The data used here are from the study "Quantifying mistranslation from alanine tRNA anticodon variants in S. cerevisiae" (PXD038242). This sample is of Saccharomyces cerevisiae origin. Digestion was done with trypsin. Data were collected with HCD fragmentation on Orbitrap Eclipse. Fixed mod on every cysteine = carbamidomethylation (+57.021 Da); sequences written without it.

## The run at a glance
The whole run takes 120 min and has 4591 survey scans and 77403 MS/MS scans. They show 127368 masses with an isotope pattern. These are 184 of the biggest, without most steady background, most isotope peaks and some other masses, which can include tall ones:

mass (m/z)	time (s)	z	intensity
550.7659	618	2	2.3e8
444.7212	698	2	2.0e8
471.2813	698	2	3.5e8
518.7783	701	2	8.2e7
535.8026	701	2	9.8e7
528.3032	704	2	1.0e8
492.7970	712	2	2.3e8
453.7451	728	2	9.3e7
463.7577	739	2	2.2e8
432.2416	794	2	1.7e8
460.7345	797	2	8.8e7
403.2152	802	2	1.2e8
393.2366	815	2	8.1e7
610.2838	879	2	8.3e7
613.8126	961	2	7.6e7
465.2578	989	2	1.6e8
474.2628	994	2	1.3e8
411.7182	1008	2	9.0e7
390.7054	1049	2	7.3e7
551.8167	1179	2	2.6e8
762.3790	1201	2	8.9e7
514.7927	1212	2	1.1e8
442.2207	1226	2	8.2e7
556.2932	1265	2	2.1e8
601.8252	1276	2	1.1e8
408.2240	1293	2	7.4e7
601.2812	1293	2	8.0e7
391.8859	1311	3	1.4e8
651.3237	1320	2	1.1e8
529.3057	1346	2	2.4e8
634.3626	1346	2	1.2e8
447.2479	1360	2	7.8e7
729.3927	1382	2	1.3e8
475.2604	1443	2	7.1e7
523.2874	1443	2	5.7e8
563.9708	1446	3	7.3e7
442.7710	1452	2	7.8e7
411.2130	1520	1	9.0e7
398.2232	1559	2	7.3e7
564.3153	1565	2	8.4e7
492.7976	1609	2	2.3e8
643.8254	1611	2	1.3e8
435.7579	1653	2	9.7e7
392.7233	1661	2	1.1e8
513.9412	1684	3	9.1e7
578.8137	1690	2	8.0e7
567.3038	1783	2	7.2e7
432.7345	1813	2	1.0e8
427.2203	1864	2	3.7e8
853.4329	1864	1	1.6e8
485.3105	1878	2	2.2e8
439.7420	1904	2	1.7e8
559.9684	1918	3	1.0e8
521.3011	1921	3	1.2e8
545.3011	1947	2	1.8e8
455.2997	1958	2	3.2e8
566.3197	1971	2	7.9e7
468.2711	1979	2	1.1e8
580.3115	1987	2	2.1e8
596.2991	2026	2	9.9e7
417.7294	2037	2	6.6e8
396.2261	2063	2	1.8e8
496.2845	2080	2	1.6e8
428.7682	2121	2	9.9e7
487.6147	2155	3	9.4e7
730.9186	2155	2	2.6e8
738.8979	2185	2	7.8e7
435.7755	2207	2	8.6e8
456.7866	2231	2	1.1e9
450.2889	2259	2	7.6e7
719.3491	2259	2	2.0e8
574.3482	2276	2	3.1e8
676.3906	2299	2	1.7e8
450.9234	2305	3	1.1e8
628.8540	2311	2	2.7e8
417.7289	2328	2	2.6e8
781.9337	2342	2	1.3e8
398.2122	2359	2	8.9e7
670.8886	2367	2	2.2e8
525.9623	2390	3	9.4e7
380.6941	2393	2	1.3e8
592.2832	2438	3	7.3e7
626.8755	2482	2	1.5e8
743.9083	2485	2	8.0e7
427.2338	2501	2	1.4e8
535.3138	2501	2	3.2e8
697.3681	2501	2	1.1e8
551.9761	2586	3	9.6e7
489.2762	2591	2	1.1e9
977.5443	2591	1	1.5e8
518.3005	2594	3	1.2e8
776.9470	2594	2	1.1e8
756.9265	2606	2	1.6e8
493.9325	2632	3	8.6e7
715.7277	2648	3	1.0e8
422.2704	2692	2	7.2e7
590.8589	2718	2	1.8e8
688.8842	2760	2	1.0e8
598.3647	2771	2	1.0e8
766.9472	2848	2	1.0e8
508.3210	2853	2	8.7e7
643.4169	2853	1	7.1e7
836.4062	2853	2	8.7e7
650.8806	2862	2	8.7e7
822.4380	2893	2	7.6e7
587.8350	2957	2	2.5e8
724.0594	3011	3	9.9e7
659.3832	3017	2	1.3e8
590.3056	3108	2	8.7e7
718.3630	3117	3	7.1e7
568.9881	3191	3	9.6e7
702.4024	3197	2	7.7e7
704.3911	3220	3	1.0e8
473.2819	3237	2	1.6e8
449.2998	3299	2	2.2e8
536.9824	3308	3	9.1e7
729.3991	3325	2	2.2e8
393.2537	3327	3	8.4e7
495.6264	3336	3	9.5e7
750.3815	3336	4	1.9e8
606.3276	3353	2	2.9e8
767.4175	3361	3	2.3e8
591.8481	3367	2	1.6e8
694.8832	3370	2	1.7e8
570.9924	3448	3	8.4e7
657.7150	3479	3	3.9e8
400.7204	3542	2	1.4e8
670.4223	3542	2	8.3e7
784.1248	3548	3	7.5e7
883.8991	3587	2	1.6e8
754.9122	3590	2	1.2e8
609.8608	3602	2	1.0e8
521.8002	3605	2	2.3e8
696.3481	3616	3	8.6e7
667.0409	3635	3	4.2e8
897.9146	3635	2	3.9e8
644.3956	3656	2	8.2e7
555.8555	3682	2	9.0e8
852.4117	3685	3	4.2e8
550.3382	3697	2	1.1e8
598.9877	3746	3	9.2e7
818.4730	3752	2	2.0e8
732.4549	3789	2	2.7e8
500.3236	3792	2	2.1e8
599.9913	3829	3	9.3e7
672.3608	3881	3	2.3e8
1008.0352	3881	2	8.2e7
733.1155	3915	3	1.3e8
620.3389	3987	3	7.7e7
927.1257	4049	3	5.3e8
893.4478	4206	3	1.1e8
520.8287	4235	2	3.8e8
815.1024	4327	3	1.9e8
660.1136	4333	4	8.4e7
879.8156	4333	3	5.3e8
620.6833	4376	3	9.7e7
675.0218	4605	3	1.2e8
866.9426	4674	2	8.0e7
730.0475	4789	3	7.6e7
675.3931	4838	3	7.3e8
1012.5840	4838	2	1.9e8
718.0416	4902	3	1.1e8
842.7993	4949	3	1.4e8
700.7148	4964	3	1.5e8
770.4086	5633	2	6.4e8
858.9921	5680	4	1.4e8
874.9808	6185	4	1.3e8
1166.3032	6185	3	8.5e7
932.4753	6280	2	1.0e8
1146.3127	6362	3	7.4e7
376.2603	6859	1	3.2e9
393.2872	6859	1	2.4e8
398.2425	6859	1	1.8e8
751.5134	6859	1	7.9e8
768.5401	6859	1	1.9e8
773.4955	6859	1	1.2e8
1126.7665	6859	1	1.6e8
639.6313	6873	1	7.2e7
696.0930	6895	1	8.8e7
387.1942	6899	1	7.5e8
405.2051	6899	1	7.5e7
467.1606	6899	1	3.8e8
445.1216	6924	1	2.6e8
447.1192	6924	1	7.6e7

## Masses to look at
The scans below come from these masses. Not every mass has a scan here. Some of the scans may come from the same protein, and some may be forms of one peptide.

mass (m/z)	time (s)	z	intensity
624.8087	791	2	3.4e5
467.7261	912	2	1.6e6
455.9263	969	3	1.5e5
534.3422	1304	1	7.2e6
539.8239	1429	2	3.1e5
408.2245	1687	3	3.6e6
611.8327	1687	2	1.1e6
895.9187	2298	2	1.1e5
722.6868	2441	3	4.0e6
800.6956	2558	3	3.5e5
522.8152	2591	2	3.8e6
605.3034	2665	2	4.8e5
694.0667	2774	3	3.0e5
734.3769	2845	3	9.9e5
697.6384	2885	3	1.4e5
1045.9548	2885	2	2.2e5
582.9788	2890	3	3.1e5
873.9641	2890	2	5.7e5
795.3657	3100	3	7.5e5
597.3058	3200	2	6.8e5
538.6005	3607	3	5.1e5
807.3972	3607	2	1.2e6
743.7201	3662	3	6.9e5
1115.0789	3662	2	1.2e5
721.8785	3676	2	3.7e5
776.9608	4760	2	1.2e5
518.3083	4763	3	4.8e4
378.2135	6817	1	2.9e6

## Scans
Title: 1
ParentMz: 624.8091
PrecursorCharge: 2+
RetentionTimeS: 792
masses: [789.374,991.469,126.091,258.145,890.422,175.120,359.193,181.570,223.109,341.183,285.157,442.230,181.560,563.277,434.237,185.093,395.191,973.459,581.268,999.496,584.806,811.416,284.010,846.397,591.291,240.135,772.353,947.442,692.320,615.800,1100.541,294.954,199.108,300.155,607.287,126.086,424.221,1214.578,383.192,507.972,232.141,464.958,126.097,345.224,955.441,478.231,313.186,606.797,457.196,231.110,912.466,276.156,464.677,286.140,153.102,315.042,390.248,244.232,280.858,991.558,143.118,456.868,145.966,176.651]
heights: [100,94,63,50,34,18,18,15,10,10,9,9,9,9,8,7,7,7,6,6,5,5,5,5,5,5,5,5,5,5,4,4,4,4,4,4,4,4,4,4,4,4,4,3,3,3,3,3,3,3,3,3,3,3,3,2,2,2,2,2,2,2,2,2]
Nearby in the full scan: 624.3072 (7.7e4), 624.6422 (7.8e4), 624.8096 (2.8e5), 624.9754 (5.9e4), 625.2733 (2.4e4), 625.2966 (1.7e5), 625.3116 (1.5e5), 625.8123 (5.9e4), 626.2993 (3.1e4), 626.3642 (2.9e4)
What each peak is: y1+ +R 175.120 | y2+ +G 232.141 | y4+ +TT 434.237 | y5+ +E 563.277 | y6+ +E 692.320 | y7+ +P 789.374 | y7++ 395.191 | y8+ +T 890.422 | y9+ +T 991.469 | b2+ +SK[+42.0106] 258.145 | b3+ +T 359.193 | y7-NH3+ 772.353 | y9-H2O+ 973.459 | b2-H2O+ 240.135 | b3-H2O+ 341.183 | b4-H2O+ 442.230 | p-H2O++ 615.800 | TP internal 199.108 | TTP internal 300.155 | TPEE internal 457.196 | immonium K(ac)-NH3 126.091 | immonium K(ac) 143.118
Interpretation: SK[+42.0106]TTPEETTGR [very high]
Source protein: DNA polymerase delta subunit 3 (POL32, P47110)

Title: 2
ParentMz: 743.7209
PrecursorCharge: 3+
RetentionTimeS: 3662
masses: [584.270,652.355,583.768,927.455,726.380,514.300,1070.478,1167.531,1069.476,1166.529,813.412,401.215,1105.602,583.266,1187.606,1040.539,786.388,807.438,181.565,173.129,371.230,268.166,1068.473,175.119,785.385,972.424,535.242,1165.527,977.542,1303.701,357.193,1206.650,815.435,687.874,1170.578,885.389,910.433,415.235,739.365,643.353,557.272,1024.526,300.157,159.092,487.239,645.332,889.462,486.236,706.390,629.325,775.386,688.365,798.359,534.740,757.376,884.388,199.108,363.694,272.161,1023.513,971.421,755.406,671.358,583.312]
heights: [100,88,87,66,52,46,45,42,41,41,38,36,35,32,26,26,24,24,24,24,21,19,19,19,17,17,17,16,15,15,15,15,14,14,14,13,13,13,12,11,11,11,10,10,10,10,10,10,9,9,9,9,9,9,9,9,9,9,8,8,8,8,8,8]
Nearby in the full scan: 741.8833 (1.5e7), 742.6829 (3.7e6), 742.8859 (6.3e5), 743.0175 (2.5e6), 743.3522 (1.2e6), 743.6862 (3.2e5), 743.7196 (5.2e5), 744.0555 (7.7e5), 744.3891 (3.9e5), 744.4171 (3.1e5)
What each peak is: y1+ +R 175.119 | y3+ +PE 401.215 | y4+ +L 514.300 | y5+ +D 629.325 | y6+ +P 726.380 | y6++ 363.694 | y7+ +S 813.412 | y8+ +N 927.455 | y9+ +L 1040.539 | y10+ +F 1187.606 | b3+ +SIK[+42.0106] 371.230 | b7+ 775.386 | y8-NH3+ 910.433 | y9-NH3+ 1023.513 | y10-NH3+ 1170.578 | b5-H2O+ 583.312 | b7-H2O+ 757.376 | b9-H2O+ 1024.526 | a2+ 173.129 | PK[+42.0106]F internal 415.235
Interpretation: SIK[+42.0106]TESSPK[+42.0106]FLNSPDLPER [high]
Source protein: Seventh homolog of septin 1 (SHS1, Q07657)

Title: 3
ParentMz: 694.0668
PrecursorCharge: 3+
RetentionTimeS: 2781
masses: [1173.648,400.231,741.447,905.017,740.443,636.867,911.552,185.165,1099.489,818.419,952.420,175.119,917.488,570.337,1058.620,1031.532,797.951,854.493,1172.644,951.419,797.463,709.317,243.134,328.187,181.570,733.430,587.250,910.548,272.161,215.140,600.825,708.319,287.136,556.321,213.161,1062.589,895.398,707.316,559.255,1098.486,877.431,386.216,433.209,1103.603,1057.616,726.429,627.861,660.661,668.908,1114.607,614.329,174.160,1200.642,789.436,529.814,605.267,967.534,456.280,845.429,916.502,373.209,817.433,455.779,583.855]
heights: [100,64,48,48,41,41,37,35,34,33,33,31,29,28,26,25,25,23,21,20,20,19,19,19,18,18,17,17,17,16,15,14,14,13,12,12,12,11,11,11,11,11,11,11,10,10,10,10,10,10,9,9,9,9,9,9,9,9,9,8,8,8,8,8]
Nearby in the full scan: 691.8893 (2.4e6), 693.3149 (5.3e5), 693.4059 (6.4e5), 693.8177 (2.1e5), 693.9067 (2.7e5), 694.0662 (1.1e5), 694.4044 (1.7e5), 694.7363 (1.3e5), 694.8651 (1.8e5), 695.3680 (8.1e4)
What each peak is: y1+ +R 175.119 | y10++ 583.855 | y11++ +K[+42.0106] 668.908 | y12++ +E 733.430 | y13++ +E 797.951 | y14++ +L 854.493 | y15++ +T 905.017 | b2+ +TK[+42.0106] 272.161 | b3+ +T 373.209 | y13-NH3++ 789.436
Interpretation: TK[+42.0106]TLEEK[+42.0106]SK[+42.0106]PLVRPTAR [low]
Source protein: DNA polymerase delta subunit 3 (POL32, P47110), if the peptide is right

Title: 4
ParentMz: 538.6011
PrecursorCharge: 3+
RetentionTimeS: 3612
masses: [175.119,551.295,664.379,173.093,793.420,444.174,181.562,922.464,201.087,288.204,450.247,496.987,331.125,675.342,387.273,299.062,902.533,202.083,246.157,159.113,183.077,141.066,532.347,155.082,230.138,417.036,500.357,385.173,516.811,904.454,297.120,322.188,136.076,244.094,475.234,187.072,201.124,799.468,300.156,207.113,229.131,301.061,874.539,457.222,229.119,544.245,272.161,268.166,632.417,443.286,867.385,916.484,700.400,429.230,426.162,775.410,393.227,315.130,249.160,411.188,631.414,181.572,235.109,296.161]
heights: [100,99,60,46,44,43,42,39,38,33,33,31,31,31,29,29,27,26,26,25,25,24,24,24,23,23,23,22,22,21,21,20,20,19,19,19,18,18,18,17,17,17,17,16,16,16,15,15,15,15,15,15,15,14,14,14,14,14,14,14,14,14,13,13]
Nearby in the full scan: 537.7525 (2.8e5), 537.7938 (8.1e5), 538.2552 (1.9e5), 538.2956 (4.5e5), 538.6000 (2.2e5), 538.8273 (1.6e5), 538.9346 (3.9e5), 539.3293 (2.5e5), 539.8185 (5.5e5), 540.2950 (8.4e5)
What each peak is: y1+ +R 175.119 | y2+ +F 322.188 | y3+ +Q 450.247 | y4+ +T 551.295 | y5+ +L 664.379 | y6+ +E 793.420 | y7+ +E 922.464 | b2+ +AD 187.072 | b7++ 411.188 | y6-H2O+ 775.410 | y7-H2O+ 904.454
Interpretation: ADSFTK[+42.0106]EELTQFR [very high]
Source protein: Seventh homolog of septin 1 (SHS1, Q07657)

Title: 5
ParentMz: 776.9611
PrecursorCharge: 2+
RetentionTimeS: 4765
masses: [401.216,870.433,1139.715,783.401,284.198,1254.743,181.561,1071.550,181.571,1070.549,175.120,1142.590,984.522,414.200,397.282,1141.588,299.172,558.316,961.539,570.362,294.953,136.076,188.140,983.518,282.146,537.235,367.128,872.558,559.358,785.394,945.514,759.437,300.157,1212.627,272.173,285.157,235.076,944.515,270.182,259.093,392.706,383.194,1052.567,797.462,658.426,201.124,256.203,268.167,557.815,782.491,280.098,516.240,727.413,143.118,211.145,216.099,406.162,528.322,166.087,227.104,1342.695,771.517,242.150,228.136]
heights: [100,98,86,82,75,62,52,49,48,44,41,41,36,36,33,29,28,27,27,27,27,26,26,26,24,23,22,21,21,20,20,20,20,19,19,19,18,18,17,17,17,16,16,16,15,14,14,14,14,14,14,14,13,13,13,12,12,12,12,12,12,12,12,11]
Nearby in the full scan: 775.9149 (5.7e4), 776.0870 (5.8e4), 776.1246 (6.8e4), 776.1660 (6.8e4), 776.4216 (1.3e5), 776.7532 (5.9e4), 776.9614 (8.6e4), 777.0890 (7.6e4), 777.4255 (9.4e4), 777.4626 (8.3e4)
What each peak is: y1+ +R 175.120 | y5+ 559.358 | y6+ +V 658.426 | y7+ +L 771.517 | y8+ +T 872.558 | y10+ +PK[+42.0106] 1139.715 | y10++ 570.362 | y11+ +D 1254.743 | b2+ +K[+42.0106]Q 299.172 | b3+ +D 414.200 | b2-NH3+ 282.146 | b6-NH3++ 383.194 | a1+ 143.118 | LVA internal 284.198 | LVAL internal 397.282
Interpretation: K[+42.0106]QDPK[+42.0106]TLVALLSR [high]
Source protein: Mediator of RNA polymerase II transcription subunit 13 (SSN2, P38931)

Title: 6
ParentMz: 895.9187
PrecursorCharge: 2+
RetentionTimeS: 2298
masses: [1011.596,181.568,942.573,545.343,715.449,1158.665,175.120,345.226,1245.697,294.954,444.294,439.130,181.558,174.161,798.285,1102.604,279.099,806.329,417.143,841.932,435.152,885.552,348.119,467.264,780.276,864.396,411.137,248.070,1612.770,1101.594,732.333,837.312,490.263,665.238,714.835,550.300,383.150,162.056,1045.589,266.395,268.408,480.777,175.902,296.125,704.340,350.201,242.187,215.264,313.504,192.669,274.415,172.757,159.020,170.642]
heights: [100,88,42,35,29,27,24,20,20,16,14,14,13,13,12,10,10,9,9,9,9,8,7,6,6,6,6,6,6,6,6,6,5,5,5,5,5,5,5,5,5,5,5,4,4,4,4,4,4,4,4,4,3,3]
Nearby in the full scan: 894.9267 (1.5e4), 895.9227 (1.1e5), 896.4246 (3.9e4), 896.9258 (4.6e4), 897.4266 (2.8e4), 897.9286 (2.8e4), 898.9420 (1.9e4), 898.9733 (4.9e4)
What each peak is: no ion series assigned
Interpretation: not identified

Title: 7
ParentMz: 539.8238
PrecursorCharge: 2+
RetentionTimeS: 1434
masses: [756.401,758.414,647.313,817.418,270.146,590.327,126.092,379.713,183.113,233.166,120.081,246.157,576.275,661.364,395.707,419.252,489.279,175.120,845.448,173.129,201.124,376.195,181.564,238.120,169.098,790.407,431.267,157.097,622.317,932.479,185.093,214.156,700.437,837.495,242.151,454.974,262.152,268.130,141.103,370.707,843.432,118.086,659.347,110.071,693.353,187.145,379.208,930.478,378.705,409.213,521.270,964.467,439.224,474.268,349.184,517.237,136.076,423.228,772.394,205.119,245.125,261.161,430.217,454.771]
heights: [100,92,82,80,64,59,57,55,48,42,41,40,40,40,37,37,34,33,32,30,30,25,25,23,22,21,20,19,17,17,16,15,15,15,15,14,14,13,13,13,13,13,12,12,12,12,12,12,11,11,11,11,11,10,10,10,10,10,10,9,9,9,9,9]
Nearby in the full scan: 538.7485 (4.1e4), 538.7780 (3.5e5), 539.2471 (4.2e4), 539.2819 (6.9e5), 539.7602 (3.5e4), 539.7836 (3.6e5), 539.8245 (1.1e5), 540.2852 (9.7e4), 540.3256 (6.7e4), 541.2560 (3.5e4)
What each peak is: y1+ +R 175.120 | y5+ 700.437 | y6+ +H 837.495 | y6++ 419.252 | y7++ +A 454.771 | b2+ +K[+42.0106]A 242.151 | b3+ +H 379.208 | a2+ 214.156 | immonium H 110.071 | immonium K(ac)-NH3 126.092
Interpretation: K[+42.0106]AHELK[+42.0106]LR [low]
Source protein: Seventh homolog of septin 1 (SHS1, Q07657), if the peptide is right

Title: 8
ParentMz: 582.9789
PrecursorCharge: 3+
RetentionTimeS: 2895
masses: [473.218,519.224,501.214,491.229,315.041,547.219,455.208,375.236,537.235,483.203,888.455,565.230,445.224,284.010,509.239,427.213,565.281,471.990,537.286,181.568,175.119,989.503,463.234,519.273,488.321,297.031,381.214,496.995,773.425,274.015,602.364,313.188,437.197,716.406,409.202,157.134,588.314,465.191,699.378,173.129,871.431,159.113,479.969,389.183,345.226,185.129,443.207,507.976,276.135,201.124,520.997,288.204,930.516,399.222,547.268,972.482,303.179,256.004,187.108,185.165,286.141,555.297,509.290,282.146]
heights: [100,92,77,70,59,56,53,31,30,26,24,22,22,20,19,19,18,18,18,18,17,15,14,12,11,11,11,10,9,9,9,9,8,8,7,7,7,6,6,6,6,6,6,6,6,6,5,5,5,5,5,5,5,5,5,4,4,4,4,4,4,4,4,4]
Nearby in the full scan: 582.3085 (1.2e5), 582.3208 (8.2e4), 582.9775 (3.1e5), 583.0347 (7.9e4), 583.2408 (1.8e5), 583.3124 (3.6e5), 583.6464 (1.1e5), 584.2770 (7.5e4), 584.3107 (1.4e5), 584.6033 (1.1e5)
What each peak is: y1+ +R 175.119 | y2+ +I 288.204 | y3+ +S 375.236 | y4+ +I 488.321 | y5+ +N 602.364 | y6+ +N 716.406 | y7+ +G 773.425 | y8+ +N[+0.9840] 888.455 | y9+ +T 989.503 | b2+ +LA 185.129 | b3+ +Q 313.188 | b5+ +FQ 588.314 | y6-NH3+ 699.378 | y8-NH3+ 871.431 | y9-NH3+ 972.482 | a2+ 157.134
Interpretation: LAQFQK[+42.0106]TN[+0.9840]GNNISIR [high]
Source protein: 2-dehydropantoate 2-reductase (PAN5, P38787)

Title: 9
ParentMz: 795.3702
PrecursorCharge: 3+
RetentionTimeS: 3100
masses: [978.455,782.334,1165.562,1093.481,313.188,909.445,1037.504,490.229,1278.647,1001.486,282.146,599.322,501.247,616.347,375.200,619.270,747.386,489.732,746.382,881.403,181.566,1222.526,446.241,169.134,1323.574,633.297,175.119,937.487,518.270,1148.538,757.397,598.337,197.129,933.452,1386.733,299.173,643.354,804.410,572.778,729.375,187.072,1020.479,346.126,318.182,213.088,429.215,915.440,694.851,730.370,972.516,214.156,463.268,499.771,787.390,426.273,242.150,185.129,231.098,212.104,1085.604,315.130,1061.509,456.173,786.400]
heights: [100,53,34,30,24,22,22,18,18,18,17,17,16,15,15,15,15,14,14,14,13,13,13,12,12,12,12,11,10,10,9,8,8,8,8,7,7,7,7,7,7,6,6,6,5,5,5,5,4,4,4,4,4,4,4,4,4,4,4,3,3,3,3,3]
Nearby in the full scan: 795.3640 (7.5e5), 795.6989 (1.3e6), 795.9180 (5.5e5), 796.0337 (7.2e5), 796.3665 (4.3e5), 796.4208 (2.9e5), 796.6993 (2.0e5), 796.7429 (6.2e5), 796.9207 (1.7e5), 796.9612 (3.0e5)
What each peak is: y1+ +R 175.119 | y3+ +AE 375.200 | y4+ +D 490.229 | y5+ +E 619.270 | y6+ +Y 782.334 | y7+ +V 881.403 | y8+ +P 978.455 | y8++ 489.732 | y9+ +D 1093.481 | y10+ +E 1222.526 | y11+ +T 1323.574 | b2+ +QK[+42.0106] 299.173 | b3+ +F 446.241 | b4+ +K[+42.0106] 616.347 | b5+ +M 747.386 | b6+ +G 804.410 | b7+ +E 933.452 | b8+ +Q 1061.509 | b2-NH3+ 282.146 | b3-NH3+ 429.215 | b4-H2O+ 598.337 | b4-NH3+ 599.322 | b5-H2O+ 729.375 | b6-H2O+ 786.400 | b6-NH3+ 787.390 | b7-H2O+ 915.440 | b9-H2O++ 572.778 | PV-CO internal 169.134 | GE internal 187.072 | PV internal 197.129 | DP internal 213.088 | TE internal 231.098 | GEQ internal 315.130 | K[+42.0106]F internal 318.182 | TED internal 346.126
Interpretation: QK[+42.0106]FK[+42.0106]MGEQTEDPVYEDAER [high]
Source protein: Reduced viability upon starvation protein 167 (RVS167, P39743)

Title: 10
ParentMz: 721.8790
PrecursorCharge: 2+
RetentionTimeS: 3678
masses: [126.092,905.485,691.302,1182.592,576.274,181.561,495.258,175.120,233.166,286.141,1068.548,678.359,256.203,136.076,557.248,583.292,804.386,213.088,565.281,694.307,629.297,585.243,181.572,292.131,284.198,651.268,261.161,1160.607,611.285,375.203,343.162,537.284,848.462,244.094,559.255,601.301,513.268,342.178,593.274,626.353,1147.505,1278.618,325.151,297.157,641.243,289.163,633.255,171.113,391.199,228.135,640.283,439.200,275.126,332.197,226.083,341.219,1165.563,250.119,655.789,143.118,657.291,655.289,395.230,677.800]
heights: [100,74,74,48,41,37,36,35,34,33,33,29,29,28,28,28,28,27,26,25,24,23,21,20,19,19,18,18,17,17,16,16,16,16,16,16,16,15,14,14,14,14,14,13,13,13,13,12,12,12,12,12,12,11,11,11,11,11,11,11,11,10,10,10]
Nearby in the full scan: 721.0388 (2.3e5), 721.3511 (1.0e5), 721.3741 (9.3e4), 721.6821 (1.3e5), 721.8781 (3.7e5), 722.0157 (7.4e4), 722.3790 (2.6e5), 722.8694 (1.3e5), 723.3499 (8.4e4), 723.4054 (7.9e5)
What each peak is: y1+ +R 175.120 | y5+ 678.359 | y6+ +K[+42.0106] 848.462 | y7+ +G 905.485 | y8+ +Y 1068.548 | y9+ +N 1182.592 | b2+ +LF 261.161 | b3+ +N 375.203 | y9-NH3+ 1165.563 | y9-NH3++ 583.292 | a2+ 233.166 | YGK[+42.0106] internal 391.199 | immonium K(ac)-NH3 126.092 | immonium Y 136.076 | immonium K(ac) 143.118
Interpretation: LFNYGK[+42.0106]FEVQR [very high]
Source protein: 1,4-alpha-glucan-branching enzyme (GLC3, P32775)

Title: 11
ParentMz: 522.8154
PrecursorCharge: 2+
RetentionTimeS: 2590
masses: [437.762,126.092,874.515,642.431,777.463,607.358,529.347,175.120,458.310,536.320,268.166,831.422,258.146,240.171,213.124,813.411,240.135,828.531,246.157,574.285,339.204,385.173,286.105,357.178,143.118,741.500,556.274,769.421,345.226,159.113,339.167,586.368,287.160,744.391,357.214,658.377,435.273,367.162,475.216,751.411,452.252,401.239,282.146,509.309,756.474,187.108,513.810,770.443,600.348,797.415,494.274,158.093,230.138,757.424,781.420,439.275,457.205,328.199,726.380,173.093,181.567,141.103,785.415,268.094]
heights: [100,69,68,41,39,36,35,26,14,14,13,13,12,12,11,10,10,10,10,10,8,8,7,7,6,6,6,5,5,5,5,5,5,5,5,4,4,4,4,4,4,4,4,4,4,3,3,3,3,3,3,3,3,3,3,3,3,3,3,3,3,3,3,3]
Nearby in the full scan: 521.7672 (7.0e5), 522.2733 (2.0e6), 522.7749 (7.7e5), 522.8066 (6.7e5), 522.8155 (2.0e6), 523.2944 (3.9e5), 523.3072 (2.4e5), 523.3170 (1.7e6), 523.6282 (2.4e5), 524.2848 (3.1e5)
What each peak is: y1+ +R 175.120 | y3+ +GL 345.226 | y4+ +I 458.310 | b7+ 757.424 | y1-NH3+ 158.093 | y3-NH3+ 328.199 | b2-NH3+ 213.124 | p-H2O++ 513.810
Interpretation: KTKNDIGLR [low]
Source protein: Probable phosphatidylinositol 3,4,5-trisphosphate 3-phosphatase TEP1 (TEP1, P53916), if the peptide is right

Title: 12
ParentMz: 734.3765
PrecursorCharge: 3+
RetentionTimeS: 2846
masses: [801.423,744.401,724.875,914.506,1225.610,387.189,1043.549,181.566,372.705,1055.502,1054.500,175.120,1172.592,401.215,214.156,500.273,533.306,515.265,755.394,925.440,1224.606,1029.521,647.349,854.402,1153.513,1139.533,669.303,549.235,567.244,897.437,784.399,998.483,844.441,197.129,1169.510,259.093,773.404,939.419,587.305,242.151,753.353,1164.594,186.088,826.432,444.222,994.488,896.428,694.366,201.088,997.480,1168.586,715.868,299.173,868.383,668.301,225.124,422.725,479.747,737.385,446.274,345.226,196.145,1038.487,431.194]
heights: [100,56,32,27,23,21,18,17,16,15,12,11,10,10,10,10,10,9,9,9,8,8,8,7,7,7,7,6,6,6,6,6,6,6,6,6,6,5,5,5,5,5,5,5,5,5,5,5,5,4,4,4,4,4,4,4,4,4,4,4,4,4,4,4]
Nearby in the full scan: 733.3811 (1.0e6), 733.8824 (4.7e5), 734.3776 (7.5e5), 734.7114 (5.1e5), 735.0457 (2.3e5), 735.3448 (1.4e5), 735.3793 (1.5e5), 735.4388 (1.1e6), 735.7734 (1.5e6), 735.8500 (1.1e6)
What each peak is: y1+ +R 175.120 | y2+ +K[+42.0106] 345.226 | y3+ +T 446.274 | y4+ +S 533.306 | y5+ +N 647.349 | y6+ +P 744.401 | y6++ 372.705 | y7+ +G 801.423 | y7++ 401.215 | y8+ +I 914.506 | y9+ +E 1043.549 | y10+ +E 1172.592 | b3+ +SEK[+42.0106] 387.189 | b4+ +L 500.273 | b5+ +S 587.305 | b7+ +SV 773.404 | b8+ +A 844.441 | b8++ 422.725 | b9++ +N 479.747 | b10+ +A 1029.521 | b10++ 515.265 | y7-NH3+ 784.399 | y11-H2O+ 1225.610 | b7-H2O+ 755.394 | b8-H2O+ 826.432 | AN internal 186.088 | AE internal 201.088 | EE internal 259.093
Interpretation: SEK[+42.0106]LSSVANAEEIGPNSTK[+42.0106]R [low]; or [+42.0106]-SEKLSSVANAEEIGPNSTK[+42.0106]R [very low]
These differ only in where the modification sits.
Source protein: Seventh homolog of septin 1 (SHS1, Q07657), if the peptide is right

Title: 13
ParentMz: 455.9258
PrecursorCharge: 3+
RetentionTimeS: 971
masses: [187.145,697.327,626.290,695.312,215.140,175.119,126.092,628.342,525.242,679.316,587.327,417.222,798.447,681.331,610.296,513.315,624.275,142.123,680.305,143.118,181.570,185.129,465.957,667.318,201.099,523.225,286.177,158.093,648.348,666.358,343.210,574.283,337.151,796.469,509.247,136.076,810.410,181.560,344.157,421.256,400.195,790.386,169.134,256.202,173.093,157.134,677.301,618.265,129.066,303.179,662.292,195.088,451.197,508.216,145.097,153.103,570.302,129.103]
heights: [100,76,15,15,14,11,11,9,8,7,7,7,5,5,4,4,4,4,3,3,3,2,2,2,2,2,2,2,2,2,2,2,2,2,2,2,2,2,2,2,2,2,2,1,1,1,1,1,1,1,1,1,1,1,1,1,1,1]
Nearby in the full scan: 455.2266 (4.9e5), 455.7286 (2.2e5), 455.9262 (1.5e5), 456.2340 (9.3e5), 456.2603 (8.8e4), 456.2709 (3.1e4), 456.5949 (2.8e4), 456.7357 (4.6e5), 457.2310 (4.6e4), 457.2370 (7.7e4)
What each peak is: y1+ +R 175.119 | y2+ +Q 303.179 | y3+ +N 417.222 | y4+ +K[+42.0106] 587.327 | b3+ +K[+42.0106]IH 421.256 | b6+ +GST 666.358 | y1-NH3+ 158.093 | y3-NH3+ 400.195 | y4-NH3+ 570.302 | b6-H2O+ 648.348 | a1+ 143.118 | a2+ 256.202 | immonium K(ac)-NH3 126.092
Interpretation: K[+42.0106]IHGSTLK[+42.0106]NQR [very low]
Source protein: Uncharacterized protein YGR122W (YGR122W, P53272), if the peptide is right

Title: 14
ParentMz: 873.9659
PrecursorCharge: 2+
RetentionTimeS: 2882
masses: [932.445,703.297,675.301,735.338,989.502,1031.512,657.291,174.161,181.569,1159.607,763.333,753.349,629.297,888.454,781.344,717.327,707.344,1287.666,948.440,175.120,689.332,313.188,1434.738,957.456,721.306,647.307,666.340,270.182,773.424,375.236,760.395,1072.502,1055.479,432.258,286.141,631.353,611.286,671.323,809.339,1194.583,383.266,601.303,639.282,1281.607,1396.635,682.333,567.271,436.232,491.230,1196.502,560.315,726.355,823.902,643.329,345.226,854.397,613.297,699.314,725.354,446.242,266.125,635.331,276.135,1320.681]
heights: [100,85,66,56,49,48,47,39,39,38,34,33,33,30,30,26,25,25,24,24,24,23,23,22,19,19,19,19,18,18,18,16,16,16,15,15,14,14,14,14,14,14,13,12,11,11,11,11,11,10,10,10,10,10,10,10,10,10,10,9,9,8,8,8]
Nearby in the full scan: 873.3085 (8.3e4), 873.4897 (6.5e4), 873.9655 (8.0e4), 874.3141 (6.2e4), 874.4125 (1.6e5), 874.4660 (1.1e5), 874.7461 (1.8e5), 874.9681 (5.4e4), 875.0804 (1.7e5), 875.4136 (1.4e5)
What each peak is: y1+ +R 175.120 | y3+ +SI 375.236 | y7+ 773.424 | y10+ +K[+43.0058]TN 1159.607 | y11+ +Q 1287.666 | y12+ +F 1434.738 | b3+ +LAQ 313.188 | b9+ 1031.512 | y11-H2O++ 635.331
Interpretation: LAQFQK[+43.0058]TNGNNISIR [very low]
Source protein: 2-dehydropantoate 2-reductase (PAN5, P38787), if the peptide is right

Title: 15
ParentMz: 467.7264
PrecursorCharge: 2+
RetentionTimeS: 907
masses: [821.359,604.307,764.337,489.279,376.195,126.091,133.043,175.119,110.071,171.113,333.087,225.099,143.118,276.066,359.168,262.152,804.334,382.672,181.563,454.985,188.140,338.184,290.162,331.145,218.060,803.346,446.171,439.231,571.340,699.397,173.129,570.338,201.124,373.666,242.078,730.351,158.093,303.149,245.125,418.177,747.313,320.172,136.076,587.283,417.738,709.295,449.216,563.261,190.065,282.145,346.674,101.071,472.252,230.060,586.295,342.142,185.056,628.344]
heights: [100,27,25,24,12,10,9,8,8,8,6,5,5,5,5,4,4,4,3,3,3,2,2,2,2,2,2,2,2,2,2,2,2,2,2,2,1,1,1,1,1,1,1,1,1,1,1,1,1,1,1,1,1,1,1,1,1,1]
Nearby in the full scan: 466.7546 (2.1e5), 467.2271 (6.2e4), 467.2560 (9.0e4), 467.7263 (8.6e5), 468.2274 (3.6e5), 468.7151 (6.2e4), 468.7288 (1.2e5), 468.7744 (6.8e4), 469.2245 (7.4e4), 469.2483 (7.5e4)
What each peak is: y1+ +R 175.119 | y2+ +S 262.152 | y3+ +N 376.195 | y4+ +I 489.279 | y5+ +D 604.307 | y6+ +C 764.337 | y6++ 382.672 | y7+ +G 821.359 | b2+ +IG 171.113 | b3+ +C 331.145 | b4+ +D 446.171 | y1-NH3+ 158.093 | y2-NH3+ 245.125 | y3-NH3+ 359.168 | y4-NH3+ 472.252 | y5-H2O+ 586.295 | y5-NH3+ 587.283 | y6-NH3+ 747.313 | y6-H2O++ 373.666 | y7-H2O+ 803.346 | y7-NH3+ 804.334 | a2+ 143.118 | a3+ 303.149 | a4+ 418.177 | GC-CO internal 190.065 | GC internal 218.060 | CD internal 276.066 | GCD internal 333.087 | immonium C(cam) 133.043
Interpretation: IGCDINSR [very high]
Source protein: 2-dehydropantoate 2-reductase (PAN5, P38787)

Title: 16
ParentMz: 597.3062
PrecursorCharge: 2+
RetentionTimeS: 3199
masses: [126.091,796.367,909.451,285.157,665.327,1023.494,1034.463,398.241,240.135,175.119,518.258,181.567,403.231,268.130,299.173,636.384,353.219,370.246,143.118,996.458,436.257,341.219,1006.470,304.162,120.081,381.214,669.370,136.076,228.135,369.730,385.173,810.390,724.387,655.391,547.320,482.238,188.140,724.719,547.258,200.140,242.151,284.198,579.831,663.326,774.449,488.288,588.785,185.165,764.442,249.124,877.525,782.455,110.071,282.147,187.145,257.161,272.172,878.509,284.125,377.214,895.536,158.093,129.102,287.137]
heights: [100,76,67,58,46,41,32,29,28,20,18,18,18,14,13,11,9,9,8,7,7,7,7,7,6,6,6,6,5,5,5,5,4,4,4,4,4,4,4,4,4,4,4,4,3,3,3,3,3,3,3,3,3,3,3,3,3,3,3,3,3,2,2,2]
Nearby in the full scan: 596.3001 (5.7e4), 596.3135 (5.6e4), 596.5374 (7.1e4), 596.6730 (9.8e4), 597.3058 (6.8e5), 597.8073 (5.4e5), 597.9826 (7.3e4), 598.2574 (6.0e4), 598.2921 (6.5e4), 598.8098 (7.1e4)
What each peak is: y1+ +R 175.119 | y2+ +E 304.162 | y3+ +V 403.231 | y4+ +D 518.258 | y5+ +F 665.327 | y6+ +M 796.367 | y7+ +I 909.451 | y8+ +N 1023.494 | b2+ +K[+42.0106]N 285.157 | b3+ +I 398.241 | y1-NH3+ 158.093 | y2-NH3+ 287.137 | y8-NH3+ 1006.470 | b2-NH3+ 268.130 | b3-NH3+ 381.214 | a1+ 143.118 | a2+ 257.161 | a3+ 370.246 | p-NH3++ 588.785 | NI-CO internal 200.140 | NI internal 228.135 | immonium F 120.081 | immonium K(ac)-NH3 126.091
Interpretation: K[+42.0106]NIMFDVER [very high]
Source protein: Seventh homolog of septin 1 (SHS1, Q07657)

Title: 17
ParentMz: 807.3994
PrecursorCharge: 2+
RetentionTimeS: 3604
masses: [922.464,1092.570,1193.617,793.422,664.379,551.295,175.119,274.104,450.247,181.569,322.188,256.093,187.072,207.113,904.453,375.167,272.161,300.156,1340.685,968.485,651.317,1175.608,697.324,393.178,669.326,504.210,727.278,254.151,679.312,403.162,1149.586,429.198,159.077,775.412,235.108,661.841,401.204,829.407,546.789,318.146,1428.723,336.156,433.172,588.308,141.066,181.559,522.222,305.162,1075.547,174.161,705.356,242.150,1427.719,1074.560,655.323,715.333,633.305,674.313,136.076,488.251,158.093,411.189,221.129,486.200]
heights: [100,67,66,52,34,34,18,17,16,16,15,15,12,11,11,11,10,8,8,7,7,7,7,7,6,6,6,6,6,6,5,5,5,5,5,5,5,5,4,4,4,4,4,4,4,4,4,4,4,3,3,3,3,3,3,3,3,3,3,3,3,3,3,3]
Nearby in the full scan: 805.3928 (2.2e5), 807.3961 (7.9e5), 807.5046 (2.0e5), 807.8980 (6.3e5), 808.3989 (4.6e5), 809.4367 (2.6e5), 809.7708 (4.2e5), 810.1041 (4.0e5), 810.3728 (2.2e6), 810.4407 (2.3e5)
Same neutral mass as scan 4, in a different charge state and at about the same time. The peaks in common include that scan's b7++, y1+, y2+, y3+, y4+, y5+, y6+ and y7+.
What each peak is: y1+ +R 175.119 | y2+ +F 322.188 | y3+ +Q 450.247 | y4+ +T 551.295 | y5+ +L 664.379 | y6+ +E 793.422 | y7+ +E 922.464 | y8+ +K[+42.0106] 1092.570 | y8++ 546.789 | y9+ +T 1193.617 | y10+ +F 1340.685 | y11+ +S 1427.719 | b2+ +AD 187.072 | b3+ +S 274.104 | b5+ +FT 522.222 | b7++ +K[+42.0106]E 411.189 | y1-NH3+ 158.093 | y2-NH3+ 305.162 | y6-H2O+ 775.412 | y7-H2O+ 904.453 | y8-H2O+ 1074.560 | y8-NH3+ 1075.547 | y9-H2O+ 1175.608 | y9-H2O++ 588.308 | y10-H2O++ 661.841 | y11-H2O++ 705.356 | b3-H2O+ 256.093 | b4-H2O+ 403.162 | b5-H2O+ 504.210 | b6-H2O+ 674.313 | a2+ 159.077 | SF-CO internal 207.113 | SF internal 235.108 | TK[+42.0106]-H2O internal 254.151 | TK[+42.0106] internal 272.161 | K[+42.0106]E internal 300.156 | SFT-H2O internal 318.146 | SFT internal 336.156 | TK[+42.0106]E internal 401.204 | K[+42.0106]EE internal 429.198 | y11+ isotope 1428.723
Interpretation: ADSFTK[+42.0106]EELTQFR [very high]
Source protein: Seventh homolog of septin 1 (SHS1, Q07657)

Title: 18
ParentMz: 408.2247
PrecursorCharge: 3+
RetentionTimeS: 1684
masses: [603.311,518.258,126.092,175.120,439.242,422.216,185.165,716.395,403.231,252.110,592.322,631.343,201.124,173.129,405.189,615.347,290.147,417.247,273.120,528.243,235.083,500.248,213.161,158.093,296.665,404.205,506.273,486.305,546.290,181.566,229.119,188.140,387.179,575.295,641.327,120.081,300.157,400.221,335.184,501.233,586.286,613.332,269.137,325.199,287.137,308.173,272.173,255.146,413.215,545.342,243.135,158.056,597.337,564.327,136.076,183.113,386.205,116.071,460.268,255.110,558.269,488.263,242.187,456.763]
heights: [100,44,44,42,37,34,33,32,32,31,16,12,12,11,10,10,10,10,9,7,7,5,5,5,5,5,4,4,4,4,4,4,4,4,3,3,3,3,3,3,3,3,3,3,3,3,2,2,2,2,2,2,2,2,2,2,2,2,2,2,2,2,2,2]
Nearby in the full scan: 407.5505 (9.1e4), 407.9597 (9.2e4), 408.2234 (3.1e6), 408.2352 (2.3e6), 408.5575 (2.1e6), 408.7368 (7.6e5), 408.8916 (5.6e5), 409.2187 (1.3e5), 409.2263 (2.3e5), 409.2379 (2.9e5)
What each peak is: y1+ +R 175.120 | y2+ +D 290.147 | y3+ +L 403.231 | y4+ +D 518.258 | y5+ +L 631.343 | b2+ +NH 252.110 | b3+ +K[+42.0106] 422.216 | b4+ +K[+42.0106] 592.322 | b4++ 296.665 | y1-NH3+ 158.093 | y2-NH3+ 273.120 | y3-NH3+ 386.205 | y4-H2O+ 500.248 | y4-NH3+ 501.233 | y5-H2O+ 613.332 | b2-NH3+ 235.083 | b3-H2O+ 404.205 | b3-NH3+ 405.189 | b4-NH3+ 575.295 | a4+ 564.327 | LD-CO internal 201.124 | LD internal 229.119 | HK[+42.0106] internal 308.173 | immonium K(ac)-NH3 126.092
Interpretation: NHK[+42.0106]K[+42.0106]LDLDR [high]
Source protein: Reduced viability upon starvation protein 167 (RVS167, P39743)

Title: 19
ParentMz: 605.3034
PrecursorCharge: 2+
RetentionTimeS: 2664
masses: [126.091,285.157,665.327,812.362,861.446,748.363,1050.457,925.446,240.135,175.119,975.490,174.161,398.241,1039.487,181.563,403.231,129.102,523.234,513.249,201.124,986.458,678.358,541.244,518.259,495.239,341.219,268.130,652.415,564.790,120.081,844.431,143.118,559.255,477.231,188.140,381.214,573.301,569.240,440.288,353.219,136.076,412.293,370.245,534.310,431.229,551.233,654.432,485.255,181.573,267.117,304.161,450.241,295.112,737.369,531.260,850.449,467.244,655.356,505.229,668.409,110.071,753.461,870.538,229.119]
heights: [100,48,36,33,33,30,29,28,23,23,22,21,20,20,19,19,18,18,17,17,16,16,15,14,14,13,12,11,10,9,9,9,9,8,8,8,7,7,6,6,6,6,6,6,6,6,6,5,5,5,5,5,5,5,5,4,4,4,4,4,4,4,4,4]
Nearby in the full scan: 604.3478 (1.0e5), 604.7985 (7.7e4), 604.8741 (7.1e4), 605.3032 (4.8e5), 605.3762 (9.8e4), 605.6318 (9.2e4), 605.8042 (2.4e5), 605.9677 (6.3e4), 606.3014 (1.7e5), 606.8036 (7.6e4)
Against scan 16, this peptide measures about 15.99 Da heavier. Recurring here: scan 16's b2+, b3+, y1+, y2+, y3+, y4+ and y5+. Moved by the same mass: that scan's y6+ to 812.362, y7+ to 925.446, y8+ to 1039.487.
What each peak is: y1+ +R 175.119 | y2+ +E 304.161 | y3+ +V 403.231 | y4+ +D 518.259 | y5+ +F 665.327 | y6+ +M[+15.9949] 812.362 | y7+ +I 925.446 | y8+ +N 1039.487 | b2+ +K[+42.0106]N 285.157 | b3+ +I 398.241 | y6-CH4SO+ 748.363 | y7-CH4SO+ 861.446 | y8-CH4SO+ 975.490 | b2-NH3+ 268.130 | b3-NH3+ 381.214 | a1+ 143.118 | a3+ 370.245 | p-CH4SO++ 573.301 | immonium F 120.081 | immonium K(ac)-NH3 126.091
Interpretation: K[+42.0106]NIM[+15.9949]FDVER [very high]
Source protein: Seventh homolog of septin 1 (SHS1, Q07657)

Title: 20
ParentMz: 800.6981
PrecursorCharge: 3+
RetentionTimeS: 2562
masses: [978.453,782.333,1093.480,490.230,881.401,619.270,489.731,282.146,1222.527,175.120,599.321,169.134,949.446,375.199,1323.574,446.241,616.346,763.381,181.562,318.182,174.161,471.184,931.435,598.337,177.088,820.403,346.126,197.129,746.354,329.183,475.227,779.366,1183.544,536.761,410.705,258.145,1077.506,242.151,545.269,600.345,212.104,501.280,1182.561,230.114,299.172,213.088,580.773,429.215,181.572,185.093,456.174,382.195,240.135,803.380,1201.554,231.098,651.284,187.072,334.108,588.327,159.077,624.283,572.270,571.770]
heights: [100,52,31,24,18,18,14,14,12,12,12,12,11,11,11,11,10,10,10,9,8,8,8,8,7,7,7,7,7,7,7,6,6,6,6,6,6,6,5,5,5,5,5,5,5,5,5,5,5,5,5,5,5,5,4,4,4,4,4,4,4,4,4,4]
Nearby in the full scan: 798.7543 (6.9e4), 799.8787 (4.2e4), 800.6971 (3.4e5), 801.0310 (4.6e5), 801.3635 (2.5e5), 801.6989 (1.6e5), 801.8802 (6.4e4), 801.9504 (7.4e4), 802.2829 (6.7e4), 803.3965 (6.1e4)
Against scan 9, this peptide measures about 15.98 Da heavier. Shared peaks include scan 9's y5+, y6+, y7+, y8+, y8++, y9+, y10+ and y11+. Shifted by that mass: scan 9's b5+ to 763.381, b6+ to 820.403, b7+ to 949.446, b8+ to 1077.506.
What each peak is: y1+ +R 175.120 | y3+ +AE 375.199 | y4+ +D 490.230 | y5+ +E 619.270 | y6+ +Y 782.333 | y7+ +V 881.401 | y8+ +P 978.453 | y8++ 489.731 | y9+ +D 1093.480 | y10+ +E 1222.527 | y11+ +T 1323.574 | b2+ +QK[+42.0106] 299.172 | b3+ +F 446.241 | b4+ +K[+42.0106] 616.346 | b5+ +M[+15.9949] 763.381 | b5++ 382.195 | b6+ +G 820.403 | b6++ 410.705 | b7+ +E 949.446 | b7++ 475.227 | b8+ +Q 1077.506 | b2-NH3+ 282.146 | b3-NH3+ 429.215 | b4-H2O+ 598.337 | b4-NH3+ 599.321 | b5-NH3+ 746.354 | b6-NH3+ 803.380 | b7-H2O+ 931.435 | b9-H2O++ 580.773 | p-CH4SO+++ 779.366 | GE-CO internal 159.077 | PV-CO internal 169.134 | DP-CO internal 185.093 | GE internal 187.072 | PV internal 197.129 | QT-H2O internal 212.104 | DP internal 213.088 | QT internal 230.114 | TE internal 231.098 | K[+42.0106]F internal 318.182 | M[+15.9949]GE internal 334.108 | TED internal 346.126
Interpretation: QK[+42.0106]FK[+42.0106]M[+15.9949]GEQTEDPVYEDAER [high]
Source protein: Reduced viability upon starvation protein 167 (RVS167, P39743)

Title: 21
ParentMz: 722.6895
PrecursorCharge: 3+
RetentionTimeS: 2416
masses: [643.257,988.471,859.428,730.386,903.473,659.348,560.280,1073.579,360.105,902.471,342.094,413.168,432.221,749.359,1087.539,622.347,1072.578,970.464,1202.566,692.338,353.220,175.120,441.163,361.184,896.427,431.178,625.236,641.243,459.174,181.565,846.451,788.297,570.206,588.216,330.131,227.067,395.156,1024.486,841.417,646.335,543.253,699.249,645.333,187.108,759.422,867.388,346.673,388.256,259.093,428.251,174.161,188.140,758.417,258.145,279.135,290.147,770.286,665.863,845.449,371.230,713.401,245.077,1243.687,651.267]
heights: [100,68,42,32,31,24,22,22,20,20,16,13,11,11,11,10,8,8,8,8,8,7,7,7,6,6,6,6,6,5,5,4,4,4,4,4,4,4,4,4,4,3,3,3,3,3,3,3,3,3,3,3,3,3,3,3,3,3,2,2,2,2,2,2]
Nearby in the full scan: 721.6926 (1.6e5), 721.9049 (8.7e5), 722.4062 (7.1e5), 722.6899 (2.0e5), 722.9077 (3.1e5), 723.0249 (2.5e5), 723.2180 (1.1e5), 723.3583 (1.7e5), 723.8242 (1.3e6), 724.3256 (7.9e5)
What each peak is: y1+ +R 175.120 | y3+ +EG 361.184 | y6+ +PAY 692.338 | y6++ 346.673 | y7+ +G 749.359 | y8+ +F 896.427 | y9+ +Q 1024.486 | y14++ 841.417
Interpretation: ATQPSK[+42.0106]ETSK[+42.0106]QFGPAYEGR [very low]
Source protein: 1,4-alpha-glucan-branching enzyme (GLC3, P32775), if the peptide is right

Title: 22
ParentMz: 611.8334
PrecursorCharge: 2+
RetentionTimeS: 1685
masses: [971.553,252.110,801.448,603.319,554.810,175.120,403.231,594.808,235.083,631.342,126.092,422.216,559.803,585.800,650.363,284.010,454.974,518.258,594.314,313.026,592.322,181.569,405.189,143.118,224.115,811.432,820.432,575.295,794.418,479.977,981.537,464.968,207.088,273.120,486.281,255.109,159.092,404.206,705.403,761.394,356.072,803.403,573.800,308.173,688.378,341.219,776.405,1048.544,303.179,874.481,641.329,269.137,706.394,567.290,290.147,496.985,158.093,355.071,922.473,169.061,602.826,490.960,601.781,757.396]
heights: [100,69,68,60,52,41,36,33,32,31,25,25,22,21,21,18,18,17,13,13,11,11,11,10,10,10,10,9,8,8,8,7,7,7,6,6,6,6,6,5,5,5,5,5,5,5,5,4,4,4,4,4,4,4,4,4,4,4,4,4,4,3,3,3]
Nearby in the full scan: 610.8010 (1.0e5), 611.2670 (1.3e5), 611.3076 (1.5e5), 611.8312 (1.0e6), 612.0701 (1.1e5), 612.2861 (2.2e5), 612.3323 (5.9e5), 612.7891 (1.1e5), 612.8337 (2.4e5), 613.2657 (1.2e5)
Same neutral mass as scan 18, at another charge and at about the same time. The peaks in common include that scan's b2+, b3+, b4+, y1+, y2+, y3+, y4+ and y5+.
What each peak is: y1+ +R 175.120 | y2+ +D 290.147 | y3+ +L 403.231 | y4+ +D 518.258 | y5+ +L 631.342 | y6+ +K[+42.0106] 801.448 | y7+ +K[+42.0106] 971.553 | y7++ 486.281 | y8++ +H 554.810 | b2+ +NH 252.110 | b3+ +K[+42.0106] 422.216 | b4+ +K[+42.0106] 592.322 | b5+ +L 705.403 | b6+ +D 820.432 | b8+ +LD 1048.544 | y1-NH3+ 158.093 | y2-NH3+ 273.120 | b2-NH3+ 235.083 | b3-H2O+ 404.206 | b3-NH3+ 405.189 | b4-NH3+ 575.295 | b5-NH3+ 688.378 | b6-NH3+ 803.403 | a2+ 224.115 | p-H2O++ 602.826 | p-NH3++ 603.319 | HK[+42.0106] internal 308.173 | K[+42.0106]K[+42.0106] internal 341.219 | immonium K(ac)-NH3 126.092 | immonium K(ac) 143.118
Interpretation: NHK[+42.0106]K[+42.0106]LDLDR [high]
Source protein: Reduced viability upon starvation protein 167 (RVS167, P39743)

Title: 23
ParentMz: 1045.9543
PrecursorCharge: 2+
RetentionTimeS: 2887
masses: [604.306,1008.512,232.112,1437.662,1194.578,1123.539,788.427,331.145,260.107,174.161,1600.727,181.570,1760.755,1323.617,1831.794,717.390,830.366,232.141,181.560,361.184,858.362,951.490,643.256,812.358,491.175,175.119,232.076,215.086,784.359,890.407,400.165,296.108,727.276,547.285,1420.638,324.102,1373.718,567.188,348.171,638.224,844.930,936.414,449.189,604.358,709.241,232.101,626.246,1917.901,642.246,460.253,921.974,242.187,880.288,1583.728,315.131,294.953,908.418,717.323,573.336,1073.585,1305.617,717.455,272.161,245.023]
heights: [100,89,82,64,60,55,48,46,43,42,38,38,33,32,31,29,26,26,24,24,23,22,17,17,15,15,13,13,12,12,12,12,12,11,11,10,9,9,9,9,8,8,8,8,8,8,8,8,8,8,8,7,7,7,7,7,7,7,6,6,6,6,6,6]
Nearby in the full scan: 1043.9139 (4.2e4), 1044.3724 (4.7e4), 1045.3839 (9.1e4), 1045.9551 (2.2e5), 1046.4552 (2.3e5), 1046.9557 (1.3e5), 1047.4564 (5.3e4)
What each peak is: y1+ +R 175.119 | y2+ +G 232.141 | y3+ +E 361.184 | y4+ +V 460.253 | y5+ +S 547.285 | y6+ +G 604.306 | y7+ +I 717.390 | y8+ +A 788.427 | y9+ +Y 951.490 | y10+ +G 1008.512 | y11+ +D 1123.539 | y12+ +A 1194.578 | y13+ +E 1323.617 | y14+ +N 1437.662 | y15+ +Y 1600.727 | y16+ +C 1760.755 | y17+ +A 1831.794 | b2+ +CV 260.107 | b3+ +A 331.145 | b4+ +C 491.175 | y13-H2O+ 1305.617 | y14-NH3+ 1420.638 | a2+ 232.112 | AC internal 232.076 | CY-CO internal 296.108 | NEA internal 315.131 | CY internal 324.102 | CYNE internal 567.188
Interpretation: CVACYNEADGYAIGSVEGR [very high]
Source protein: mRNA export factor GLE2 (GLE2, P40066)

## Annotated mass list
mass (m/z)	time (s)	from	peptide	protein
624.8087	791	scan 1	SK[+42.0106]TTPEETTGR	POL32
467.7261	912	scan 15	IGCDINSR	PAN5
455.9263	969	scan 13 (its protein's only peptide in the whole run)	K[+42.0106]IHGSTLK[+42.0106]NQR (only a guess)	YGR122W, if the peptide is right (rests on one peptide)
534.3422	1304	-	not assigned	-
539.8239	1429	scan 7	K[+42.0106]AHELK[+42.0106]LR (only a guess)	SHS1, if the peptide is right
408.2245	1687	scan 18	NHK[+42.0106]K[+42.0106]LDLDR	RVS167
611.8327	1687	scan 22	NHK[+42.0106]K[+42.0106]LDLDR	RVS167
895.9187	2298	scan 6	not assigned	-
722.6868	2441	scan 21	ATQPSK[+42.0106]ETSK[+42.0106]QFGPAYEGR (only a guess)	GLC3, if the peptide is right
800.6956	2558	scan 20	QK[+42.0106]FK[+42.0106]M[+15.9949]GEQTEDPVYEDAER	RVS167
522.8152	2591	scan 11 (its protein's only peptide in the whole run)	KTKNDIGLR (only a guess)	TEP1, if the peptide is right (rests on one peptide)
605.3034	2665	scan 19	K[+42.0106]NIM[+15.9949]FDVER	SHS1
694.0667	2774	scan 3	TK[+42.0106]TLEEK[+42.0106]SK[+42.0106]PLVRPTAR (only a guess)	POL32, if the peptide is right
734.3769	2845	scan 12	SEK[+42.0106]LSSVANAEEIGPNSTK[+42.0106]R (only a guess)	SHS1, if the peptide is right
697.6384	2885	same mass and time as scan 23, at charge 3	CVACYNEADGYAIGSVEGR	GLE2
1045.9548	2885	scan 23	CVACYNEADGYAIGSVEGR	GLE2
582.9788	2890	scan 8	LAQFQK[+42.0106]TN[+0.9840]GNNISIR	PAN5
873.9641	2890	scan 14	LAQFQK[+43.0058]TNGNNISIR (only a guess)	PAN5, if the peptide is right
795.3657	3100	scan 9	QK[+42.0106]FK[+42.0106]MGEQTEDPVYEDAER	RVS167
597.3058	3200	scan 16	K[+42.0106]NIMFDVER	SHS1
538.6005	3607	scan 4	ADSFTK[+42.0106]EELTQFR	SHS1
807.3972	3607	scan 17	ADSFTK[+42.0106]EELTQFR	SHS1
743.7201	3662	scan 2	SIK[+42.0106]TESSPK[+42.0106]FLNSPDLPER	SHS1
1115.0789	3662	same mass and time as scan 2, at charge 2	SIK[+42.0106]TESSPK[+42.0106]FLNSPDLPER	SHS1
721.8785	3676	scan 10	LFNYGK[+42.0106]FEVQR	GLC3
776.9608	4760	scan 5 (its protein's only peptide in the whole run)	K[+42.0106]QDPK[+42.0106]TLVALLSR	SSN2 (rests on one peptide)
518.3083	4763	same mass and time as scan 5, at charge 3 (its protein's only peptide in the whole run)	K[+42.0106]QDPK[+42.0106]TLVALLSR	SSN2 (rests on one peptide)
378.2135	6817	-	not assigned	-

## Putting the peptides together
- Scans 2, 4, 16, 17 and 19: 3 peptides of Seventh homolog of septin 1 (SHS1, Q07657). These scans cover residues 219-240 and 435-453 of its 551 residues. Scans 7 and 12 may belong here too.
- Scans 8 and 15: 2 peptides of 2-dehydropantoate 2-reductase (PAN5, P38787). These scans cover residues 43-57 and 305-312 of its 379 residues. Scan 14 may belong here too.
- Scans 9, 18, 20 and 22: 2 peptides of Reduced viability upon starvation protein 167 (RVS167, P39743). These scans cover residues 19-37 and 150-158 of its 482 residues.